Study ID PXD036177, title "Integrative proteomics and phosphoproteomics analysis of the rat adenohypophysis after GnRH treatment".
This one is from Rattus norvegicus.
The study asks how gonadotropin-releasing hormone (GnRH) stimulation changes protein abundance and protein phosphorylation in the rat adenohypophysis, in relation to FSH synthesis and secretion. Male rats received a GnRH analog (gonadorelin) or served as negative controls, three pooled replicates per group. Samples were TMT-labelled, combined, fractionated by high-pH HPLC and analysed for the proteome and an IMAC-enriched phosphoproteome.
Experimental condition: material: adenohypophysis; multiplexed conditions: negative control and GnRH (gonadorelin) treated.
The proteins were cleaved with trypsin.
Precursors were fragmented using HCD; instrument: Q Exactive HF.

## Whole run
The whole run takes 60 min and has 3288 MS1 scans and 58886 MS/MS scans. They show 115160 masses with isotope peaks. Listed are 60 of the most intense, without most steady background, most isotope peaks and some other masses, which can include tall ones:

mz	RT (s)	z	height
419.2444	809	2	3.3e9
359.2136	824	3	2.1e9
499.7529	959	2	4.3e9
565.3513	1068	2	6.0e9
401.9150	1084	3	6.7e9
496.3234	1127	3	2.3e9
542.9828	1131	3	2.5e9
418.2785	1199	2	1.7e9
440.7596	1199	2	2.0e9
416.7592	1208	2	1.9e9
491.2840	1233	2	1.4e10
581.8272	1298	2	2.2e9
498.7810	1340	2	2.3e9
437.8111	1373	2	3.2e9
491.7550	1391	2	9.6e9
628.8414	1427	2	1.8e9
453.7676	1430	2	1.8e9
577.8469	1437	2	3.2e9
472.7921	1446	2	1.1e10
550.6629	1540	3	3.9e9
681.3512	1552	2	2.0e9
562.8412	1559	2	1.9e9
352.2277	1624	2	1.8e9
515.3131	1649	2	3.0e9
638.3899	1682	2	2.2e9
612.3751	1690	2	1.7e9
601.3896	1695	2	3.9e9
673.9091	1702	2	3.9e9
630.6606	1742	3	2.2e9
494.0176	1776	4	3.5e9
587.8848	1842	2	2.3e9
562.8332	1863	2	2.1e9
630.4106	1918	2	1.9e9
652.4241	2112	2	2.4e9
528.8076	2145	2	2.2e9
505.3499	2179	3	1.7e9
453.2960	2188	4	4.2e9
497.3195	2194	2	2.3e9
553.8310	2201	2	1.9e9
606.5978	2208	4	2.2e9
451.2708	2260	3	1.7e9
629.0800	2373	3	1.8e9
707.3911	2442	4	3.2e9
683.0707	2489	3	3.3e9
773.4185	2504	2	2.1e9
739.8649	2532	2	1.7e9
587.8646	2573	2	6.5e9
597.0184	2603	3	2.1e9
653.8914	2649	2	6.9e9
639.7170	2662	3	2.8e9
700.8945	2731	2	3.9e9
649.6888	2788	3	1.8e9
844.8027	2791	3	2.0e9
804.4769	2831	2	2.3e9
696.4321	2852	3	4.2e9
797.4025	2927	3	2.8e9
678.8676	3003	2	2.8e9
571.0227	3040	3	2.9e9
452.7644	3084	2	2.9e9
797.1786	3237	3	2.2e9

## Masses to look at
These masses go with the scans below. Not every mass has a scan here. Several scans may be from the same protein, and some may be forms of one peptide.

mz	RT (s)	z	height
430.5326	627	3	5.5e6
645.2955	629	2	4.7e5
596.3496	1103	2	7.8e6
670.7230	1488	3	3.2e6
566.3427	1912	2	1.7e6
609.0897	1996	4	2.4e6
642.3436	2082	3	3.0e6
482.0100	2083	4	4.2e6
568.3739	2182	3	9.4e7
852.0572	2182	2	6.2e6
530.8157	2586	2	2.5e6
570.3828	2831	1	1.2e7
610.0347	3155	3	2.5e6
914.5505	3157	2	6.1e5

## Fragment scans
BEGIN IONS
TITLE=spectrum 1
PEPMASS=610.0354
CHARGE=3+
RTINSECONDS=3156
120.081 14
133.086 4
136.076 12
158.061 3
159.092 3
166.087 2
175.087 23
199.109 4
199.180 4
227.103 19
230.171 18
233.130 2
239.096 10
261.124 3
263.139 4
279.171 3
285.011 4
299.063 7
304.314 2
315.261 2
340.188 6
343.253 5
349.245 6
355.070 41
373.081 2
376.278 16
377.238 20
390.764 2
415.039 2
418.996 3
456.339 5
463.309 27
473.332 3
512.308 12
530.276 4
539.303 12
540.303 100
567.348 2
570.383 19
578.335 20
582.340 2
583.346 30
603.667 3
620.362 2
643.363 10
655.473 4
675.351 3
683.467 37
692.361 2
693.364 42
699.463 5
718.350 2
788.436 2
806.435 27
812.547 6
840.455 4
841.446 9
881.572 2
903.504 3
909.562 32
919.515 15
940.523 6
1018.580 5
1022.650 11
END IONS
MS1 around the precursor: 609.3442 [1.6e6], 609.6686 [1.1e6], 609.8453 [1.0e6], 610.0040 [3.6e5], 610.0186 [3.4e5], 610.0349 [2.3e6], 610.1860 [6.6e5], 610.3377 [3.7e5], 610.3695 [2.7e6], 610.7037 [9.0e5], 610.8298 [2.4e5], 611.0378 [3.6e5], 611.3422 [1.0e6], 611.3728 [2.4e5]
Proposed sequence: (+229.16)-ILNLPELIDDSK(+229.16)
Estimated confidence: 0.99
Interpreted peaks:
693.36  y4
683.47  b4
909.56  b6
463.31  y2
578.34  y3
570.38  b3
230.17  tag ion
376.28  y1
1022.65  b7
340.19  int LPE
343.25  b1
456.34  b2
655.47  a4
675.35  y4-H2O
881.57  a6
788.44  y5-H2O
315.26  a1

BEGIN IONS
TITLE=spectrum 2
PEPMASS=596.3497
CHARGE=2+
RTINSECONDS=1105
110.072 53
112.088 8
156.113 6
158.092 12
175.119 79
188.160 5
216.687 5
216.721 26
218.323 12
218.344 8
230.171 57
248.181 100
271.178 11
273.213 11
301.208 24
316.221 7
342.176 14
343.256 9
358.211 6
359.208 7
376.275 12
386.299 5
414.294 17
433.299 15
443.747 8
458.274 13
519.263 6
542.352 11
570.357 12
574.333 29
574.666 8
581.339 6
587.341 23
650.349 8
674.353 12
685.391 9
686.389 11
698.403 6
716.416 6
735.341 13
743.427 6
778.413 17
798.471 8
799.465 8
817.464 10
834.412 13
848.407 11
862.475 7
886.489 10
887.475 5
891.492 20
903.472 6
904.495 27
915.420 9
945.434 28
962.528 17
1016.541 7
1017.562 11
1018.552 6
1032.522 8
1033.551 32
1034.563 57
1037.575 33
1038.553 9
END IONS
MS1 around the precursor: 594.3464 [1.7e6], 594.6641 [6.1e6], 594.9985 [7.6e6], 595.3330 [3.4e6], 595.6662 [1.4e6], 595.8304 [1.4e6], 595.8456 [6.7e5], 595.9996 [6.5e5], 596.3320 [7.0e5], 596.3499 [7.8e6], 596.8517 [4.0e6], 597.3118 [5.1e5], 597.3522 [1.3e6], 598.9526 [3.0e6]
Proposed sequence: (+229.16)-AIQSSTSIR
Estimated confidence: 0.99
Interpreted peaks:
175.12  y1
230.17  tag ion
904.50  b7
301.21  b1
587.34  p-H2O++
891.49  y8
414.29  b2
778.41  y7
458.27  y4-H2O
158.09  y1-NH3
542.35  b3
273.21  a1
271.18  y2-NH3
817.46  b6
886.49  b7-H2O
112.09  imm. R-NH3
650.35  y6
358.21  y3-NH3
716.42  b5
698.40  b5-H2O
887.48  b7-NH3
386.30  a2

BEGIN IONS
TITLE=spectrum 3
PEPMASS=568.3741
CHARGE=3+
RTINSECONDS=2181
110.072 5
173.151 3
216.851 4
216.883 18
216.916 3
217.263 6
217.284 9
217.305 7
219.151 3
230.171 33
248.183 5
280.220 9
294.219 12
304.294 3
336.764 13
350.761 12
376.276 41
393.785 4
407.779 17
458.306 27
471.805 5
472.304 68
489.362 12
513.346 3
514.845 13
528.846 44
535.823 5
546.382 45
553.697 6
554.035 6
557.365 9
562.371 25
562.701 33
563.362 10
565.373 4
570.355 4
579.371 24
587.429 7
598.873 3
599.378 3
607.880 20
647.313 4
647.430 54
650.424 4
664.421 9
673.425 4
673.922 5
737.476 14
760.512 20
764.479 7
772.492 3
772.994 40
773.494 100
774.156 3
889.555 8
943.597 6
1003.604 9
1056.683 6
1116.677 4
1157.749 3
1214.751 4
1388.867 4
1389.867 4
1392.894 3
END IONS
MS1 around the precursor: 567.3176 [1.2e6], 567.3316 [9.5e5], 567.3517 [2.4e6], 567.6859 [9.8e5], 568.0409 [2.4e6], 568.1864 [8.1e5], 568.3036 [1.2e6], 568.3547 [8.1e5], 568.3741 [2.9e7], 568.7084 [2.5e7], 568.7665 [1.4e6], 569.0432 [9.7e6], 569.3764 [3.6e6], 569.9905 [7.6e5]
Proposed sequence: (+229.16)-K(+229.16)INELTGIK(+229.16)
Estimated confidence: 0.99
Interpreted peaks:
472.30  b4++
647.43  y4
546.38  y3
528.85  b5++
376.28  y1
562.70  p-NH3+++
230.17  tag ion
562.37  p-H2O+++
579.37  b6++
760.51  y5
607.88  b7++
407.78  b3++
294.22  b1++
350.76  b2++
489.36  y2
664.42  b8++
1003.60  y7
889.56  y6
587.43  b1
943.60  b4
1056.68  b5
1116.68  y8
1214.75  b7
599.38  b7-H2O++ iso1
598.87  b7-H2O++

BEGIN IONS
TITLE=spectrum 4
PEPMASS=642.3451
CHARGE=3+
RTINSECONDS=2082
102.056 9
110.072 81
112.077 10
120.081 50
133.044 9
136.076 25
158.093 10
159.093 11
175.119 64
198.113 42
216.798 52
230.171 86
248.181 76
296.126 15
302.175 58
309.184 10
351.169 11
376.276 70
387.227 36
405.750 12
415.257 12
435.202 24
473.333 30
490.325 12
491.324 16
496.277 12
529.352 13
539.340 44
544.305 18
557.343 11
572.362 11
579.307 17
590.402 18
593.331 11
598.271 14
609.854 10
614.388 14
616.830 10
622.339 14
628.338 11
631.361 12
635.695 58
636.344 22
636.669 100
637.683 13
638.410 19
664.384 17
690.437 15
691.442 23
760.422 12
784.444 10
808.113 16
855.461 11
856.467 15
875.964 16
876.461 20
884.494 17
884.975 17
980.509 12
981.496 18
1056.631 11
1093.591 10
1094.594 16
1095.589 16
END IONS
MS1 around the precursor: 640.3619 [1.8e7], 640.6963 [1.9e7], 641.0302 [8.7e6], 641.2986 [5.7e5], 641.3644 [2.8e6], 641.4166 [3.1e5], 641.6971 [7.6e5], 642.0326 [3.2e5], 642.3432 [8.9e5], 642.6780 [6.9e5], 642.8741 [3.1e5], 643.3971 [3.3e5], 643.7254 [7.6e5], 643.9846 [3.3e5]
Proposed sequence: (+229.16)-RIESLIDRDYMER
Estimated confidence: 0.90
Interpreted peaks:
636.67  p-NH3+++
230.17  tag ion
175.12  y1
136.08  imm. Y
435.20  y3
636.34  p-H2O+++
876.46  b12++ iso1
664.38  b9++
875.96  b12++
598.27  y4
405.75  b5-H2O++
1056.63  b7
158.09  y1-NH3
102.06  imm. E

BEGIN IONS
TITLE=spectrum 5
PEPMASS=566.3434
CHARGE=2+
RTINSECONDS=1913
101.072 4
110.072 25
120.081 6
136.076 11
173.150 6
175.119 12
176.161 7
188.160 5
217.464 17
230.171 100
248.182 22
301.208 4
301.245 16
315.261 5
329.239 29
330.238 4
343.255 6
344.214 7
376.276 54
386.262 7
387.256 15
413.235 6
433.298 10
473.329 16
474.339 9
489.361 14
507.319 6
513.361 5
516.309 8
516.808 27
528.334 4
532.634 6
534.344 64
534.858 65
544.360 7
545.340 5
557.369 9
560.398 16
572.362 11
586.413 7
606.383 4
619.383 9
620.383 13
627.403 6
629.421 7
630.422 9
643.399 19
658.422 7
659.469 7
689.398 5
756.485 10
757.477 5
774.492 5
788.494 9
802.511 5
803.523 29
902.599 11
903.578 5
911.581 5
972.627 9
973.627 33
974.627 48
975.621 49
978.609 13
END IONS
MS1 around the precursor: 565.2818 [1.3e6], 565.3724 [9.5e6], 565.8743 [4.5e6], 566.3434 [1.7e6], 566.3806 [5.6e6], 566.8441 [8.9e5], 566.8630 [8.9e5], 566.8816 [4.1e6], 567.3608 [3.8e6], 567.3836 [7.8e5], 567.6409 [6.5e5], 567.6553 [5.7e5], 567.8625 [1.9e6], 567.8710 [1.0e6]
Proposed sequence: no reliable match

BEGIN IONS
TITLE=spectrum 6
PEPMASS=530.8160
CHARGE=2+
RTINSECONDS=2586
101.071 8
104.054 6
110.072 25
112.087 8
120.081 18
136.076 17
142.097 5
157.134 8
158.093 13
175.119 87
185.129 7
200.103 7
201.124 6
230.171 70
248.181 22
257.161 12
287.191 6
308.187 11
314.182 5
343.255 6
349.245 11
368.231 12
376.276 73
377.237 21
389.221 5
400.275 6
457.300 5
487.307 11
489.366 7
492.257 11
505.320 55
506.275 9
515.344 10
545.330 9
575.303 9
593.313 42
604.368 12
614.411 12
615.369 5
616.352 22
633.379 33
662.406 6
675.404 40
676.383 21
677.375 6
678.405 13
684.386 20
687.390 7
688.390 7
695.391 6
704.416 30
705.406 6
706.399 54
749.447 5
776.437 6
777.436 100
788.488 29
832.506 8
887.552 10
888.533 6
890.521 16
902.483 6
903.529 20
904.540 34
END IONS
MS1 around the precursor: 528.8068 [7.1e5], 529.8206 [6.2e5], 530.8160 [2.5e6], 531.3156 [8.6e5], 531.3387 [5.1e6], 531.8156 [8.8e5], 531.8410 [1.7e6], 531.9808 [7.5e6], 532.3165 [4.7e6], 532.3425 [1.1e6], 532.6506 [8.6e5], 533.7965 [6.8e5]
Proposed sequence: not identified
A peptide near this m/z would explain some peaks: (+229.16)-GIGFAIVR, 2+, precursor 531.34. Ions: y1 175.12, b2 400.28, b3 457.30, b4 604.37, b5 675.40, b6 788.49, b7 887.55

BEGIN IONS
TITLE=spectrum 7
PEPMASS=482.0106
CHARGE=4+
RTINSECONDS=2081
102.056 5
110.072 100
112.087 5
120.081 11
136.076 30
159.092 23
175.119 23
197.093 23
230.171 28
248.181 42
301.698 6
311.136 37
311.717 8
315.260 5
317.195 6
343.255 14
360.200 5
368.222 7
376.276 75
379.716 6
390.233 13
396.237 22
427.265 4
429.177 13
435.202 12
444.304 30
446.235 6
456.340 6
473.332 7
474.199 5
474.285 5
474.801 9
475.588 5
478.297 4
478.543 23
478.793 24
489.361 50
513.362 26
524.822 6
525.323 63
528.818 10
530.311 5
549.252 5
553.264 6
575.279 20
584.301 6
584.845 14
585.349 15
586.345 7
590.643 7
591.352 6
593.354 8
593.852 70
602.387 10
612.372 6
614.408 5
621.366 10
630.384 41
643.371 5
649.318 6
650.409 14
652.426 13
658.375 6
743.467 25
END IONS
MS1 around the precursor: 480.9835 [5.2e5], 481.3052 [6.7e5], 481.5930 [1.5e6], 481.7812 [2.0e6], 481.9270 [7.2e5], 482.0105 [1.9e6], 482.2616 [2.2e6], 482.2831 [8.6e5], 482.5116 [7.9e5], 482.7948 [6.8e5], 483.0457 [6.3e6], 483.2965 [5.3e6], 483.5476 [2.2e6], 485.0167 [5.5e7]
Proposed sequence: (+229.16)-RIESLIDRDYMER
Estimated confidence: 0.90
Interpreted peaks:
136.08  imm. Y
230.17  tag ion
175.12  y1
435.20  y3
528.82  b7++
584.30  b12+++
649.32  y10++
549.25  y8++
112.09  imm. R-NH3
102.06  imm. E

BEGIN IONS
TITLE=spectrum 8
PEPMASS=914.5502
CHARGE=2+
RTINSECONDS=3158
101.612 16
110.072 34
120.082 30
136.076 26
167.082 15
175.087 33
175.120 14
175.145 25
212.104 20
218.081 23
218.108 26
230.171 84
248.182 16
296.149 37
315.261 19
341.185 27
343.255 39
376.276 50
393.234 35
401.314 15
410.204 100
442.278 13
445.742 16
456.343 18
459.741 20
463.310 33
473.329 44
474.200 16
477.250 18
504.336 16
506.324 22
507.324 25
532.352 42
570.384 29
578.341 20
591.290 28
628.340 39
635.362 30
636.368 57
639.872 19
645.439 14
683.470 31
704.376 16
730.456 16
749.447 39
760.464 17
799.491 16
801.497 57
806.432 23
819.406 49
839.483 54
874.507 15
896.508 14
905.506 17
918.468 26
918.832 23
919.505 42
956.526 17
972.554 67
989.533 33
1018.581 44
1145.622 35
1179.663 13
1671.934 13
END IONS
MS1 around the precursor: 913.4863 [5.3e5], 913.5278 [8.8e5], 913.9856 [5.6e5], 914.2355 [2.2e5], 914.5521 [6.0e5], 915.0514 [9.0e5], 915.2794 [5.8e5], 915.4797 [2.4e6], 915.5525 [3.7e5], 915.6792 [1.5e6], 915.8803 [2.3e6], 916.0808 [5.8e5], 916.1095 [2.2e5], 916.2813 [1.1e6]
The same neutral mass as scan 1, at another charge and at about the same time. Shared peaks include that scan's b1, b2, b3, b4, y1, y2 and y3.
Proposed sequence: (+229.16)-ILNLPELIDDSK(+229.16)
Estimated confidence: 0.99
Interpreted peaks:
230.17  tag ion
376.28  y1
343.26  b1
1145.62  y8
463.31  y2
683.47  b4
570.38  b3
806.43  y5
578.34  y3
315.26  a1
456.34  b2

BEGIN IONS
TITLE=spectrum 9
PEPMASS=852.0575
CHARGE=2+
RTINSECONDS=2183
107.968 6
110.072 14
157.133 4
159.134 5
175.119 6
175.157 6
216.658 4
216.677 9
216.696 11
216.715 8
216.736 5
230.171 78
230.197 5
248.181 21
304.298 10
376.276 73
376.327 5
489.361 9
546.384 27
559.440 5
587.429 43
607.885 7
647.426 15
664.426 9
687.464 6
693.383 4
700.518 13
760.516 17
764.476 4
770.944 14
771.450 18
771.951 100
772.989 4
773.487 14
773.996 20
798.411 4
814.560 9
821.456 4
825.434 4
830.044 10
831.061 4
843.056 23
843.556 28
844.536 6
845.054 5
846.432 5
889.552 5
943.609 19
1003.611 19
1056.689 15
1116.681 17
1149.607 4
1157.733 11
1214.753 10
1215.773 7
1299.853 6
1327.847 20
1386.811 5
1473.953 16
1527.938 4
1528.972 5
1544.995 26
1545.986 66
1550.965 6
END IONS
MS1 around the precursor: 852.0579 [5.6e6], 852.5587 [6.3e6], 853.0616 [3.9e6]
Same neutral mass as scan 3, at another charge and at about the same time. Shared peaks include that scan's y1, y2, y3, y4, y5, y6, y7 and y8.
Proposed sequence: (+229.16)-K(+229.16)INELTGIK(+229.16)
Estimated confidence: 0.99
Interpreted peaks:
230.17  tag ion
376.28  y1
587.43  b1
843.56  p-NH3++
546.38  y3
843.06  p-H2O++
1327.85  b8
1003.61  y7
943.61  b4
760.52  y5
1116.68  y8
647.43  y4
1056.69  b5
700.52  b2
1157.73  b6
1214.75  b7
664.43  b8++
489.36  y2
814.56  b3
607.89  b7++
1299.85  a8
559.44  a1
889.55  y6

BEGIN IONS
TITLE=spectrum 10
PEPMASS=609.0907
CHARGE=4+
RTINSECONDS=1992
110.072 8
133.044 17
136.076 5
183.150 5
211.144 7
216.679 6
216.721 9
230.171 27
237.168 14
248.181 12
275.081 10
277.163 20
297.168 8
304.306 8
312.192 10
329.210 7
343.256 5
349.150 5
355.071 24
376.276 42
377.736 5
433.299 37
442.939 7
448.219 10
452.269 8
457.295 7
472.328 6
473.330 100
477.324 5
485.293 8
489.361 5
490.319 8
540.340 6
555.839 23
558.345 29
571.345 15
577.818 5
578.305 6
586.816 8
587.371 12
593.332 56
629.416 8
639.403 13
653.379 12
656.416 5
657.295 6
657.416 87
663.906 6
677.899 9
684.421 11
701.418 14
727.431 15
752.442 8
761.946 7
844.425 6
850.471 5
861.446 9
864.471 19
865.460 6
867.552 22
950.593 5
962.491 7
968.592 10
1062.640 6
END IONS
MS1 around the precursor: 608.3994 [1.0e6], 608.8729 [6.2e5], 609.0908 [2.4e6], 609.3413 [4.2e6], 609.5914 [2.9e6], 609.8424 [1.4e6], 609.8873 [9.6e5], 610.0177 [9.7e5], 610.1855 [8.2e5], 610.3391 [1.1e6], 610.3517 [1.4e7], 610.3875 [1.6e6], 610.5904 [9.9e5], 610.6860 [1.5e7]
Proposed sequence: (+229.16)-IHSGEK(+229.16)PFVC(+57.02)NIC(+57.02)GK(+229.16)
Estimated confidence: 0.99
Interpreted peaks:
593.33  y3
376.28  y1
433.30  y2
230.17  tag ion
555.84  b6++
864.47  b11++
133.04  imm. C(cam)
727.43  b9++
677.90  b8++
110.07  imm. H
297.17  y3++
452.27  b8+++
485.29  b9+++
343.26  b1

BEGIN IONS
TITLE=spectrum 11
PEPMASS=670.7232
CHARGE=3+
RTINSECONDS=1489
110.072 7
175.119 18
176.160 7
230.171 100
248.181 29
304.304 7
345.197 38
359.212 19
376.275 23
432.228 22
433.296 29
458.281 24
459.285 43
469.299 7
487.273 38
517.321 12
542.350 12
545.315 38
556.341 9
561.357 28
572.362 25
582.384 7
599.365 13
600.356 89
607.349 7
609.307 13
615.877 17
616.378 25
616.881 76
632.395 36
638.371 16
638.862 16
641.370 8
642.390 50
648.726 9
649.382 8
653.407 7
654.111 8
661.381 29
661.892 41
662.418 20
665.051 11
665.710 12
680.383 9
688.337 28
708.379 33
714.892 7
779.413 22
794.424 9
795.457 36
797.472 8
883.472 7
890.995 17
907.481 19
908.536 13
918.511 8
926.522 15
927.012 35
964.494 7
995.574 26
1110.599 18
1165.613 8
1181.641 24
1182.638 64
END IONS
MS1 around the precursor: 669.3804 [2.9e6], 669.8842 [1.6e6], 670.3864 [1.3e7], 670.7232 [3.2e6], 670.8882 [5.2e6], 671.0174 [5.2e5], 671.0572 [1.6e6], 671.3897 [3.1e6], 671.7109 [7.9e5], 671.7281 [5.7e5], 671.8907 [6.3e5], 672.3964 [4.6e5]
Proposed sequence: (+229.16)-PAALASGPAK(+229.16)PGGTGGSR
Estimated confidence: 0.75
Could also be: none of these (confidence 0.25)
Interpreted peaks:
230.17  tag ion
688.34  y8
175.12  y1
665.05  p-NH3+++
797.47  b7
714.89  y14++
469.30  b3
607.35  y11++
582.38  b4

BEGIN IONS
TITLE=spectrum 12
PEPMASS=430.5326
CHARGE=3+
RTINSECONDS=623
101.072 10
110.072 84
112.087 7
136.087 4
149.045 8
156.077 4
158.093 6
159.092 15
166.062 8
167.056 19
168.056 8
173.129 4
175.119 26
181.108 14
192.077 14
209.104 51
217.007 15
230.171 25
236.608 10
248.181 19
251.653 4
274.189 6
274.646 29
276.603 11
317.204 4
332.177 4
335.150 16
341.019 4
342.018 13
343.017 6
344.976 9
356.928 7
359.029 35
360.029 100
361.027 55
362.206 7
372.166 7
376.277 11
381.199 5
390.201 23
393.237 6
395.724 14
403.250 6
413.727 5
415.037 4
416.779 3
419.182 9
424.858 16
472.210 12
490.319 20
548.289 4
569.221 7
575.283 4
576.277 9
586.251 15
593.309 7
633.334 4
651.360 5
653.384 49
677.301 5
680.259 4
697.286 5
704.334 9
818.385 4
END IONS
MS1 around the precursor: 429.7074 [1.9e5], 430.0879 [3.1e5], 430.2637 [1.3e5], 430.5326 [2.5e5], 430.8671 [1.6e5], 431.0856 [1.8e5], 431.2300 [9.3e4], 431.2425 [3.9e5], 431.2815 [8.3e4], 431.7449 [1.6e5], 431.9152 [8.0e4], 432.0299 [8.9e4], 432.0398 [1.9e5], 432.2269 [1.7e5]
Proposed sequence: (+229.16)-C(+57.02)WQNHC(+57.02)R
Estimated confidence: 0.99
Interpreted peaks:
110.07  imm. H
175.12  y1
230.17  tag ion
390.20  b1
335.15  y2
424.86  p-NH3+++
586.25  y4
159.09  imm. W
472.21  y3
236.61  y3++
101.07  imm. Q
576.28  b2
704.33  b3
112.09  imm. R-NH3
362.21  a1
569.22  y4-NH3
158.09  y1-NH3
697.29  y5-NH3
818.39  b4
548.29  a2

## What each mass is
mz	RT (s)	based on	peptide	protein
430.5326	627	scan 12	(+229.16)-C(+57.02)WQNHC(+57.02)R	a variant or close relative of Cul4a
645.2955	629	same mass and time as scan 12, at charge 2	(+229.16)-C(+57.02)WQNHC(+57.02)R	a variant or close relative of Cul4a
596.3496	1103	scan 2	(+229.16)-AIQSSTSIR	Cul4a
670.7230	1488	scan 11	(+229.16)-PAALASGPAK(+229.16)PGGTGGSR (uncertain)	Cul4a, if the peptide is right
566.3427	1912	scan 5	unknown	-
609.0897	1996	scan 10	(+229.16)-IHSGEK(+229.16)PFVC(+57.02)NIC(+57.02)GK(+229.16)	Zfp266
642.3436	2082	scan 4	(+229.16)-RIESLIDRDYMER	Cul4a
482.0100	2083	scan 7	(+229.16)-RIESLIDRDYMER	Cul4a
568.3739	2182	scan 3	(+229.16)-K(+229.16)INELTGIK(+229.16)	Psmc2
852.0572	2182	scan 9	(+229.16)-K(+229.16)INELTGIK(+229.16)	Psmc2
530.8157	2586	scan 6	unknown	-
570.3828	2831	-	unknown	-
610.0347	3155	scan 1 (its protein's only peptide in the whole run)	(+229.16)-ILNLPELIDDSK(+229.16)	Sugct (rests on one peptide)
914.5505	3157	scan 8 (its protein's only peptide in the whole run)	(+229.16)-ILNLPELIDDSK(+229.16)	Sugct (rests on one peptide)

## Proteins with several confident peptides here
- Scans 2, 4, 7 and 12: 3 peptides of Cullin-4A (Cul4a, B2RYJ3) or of its close relatives. Scan 11 may belong here too.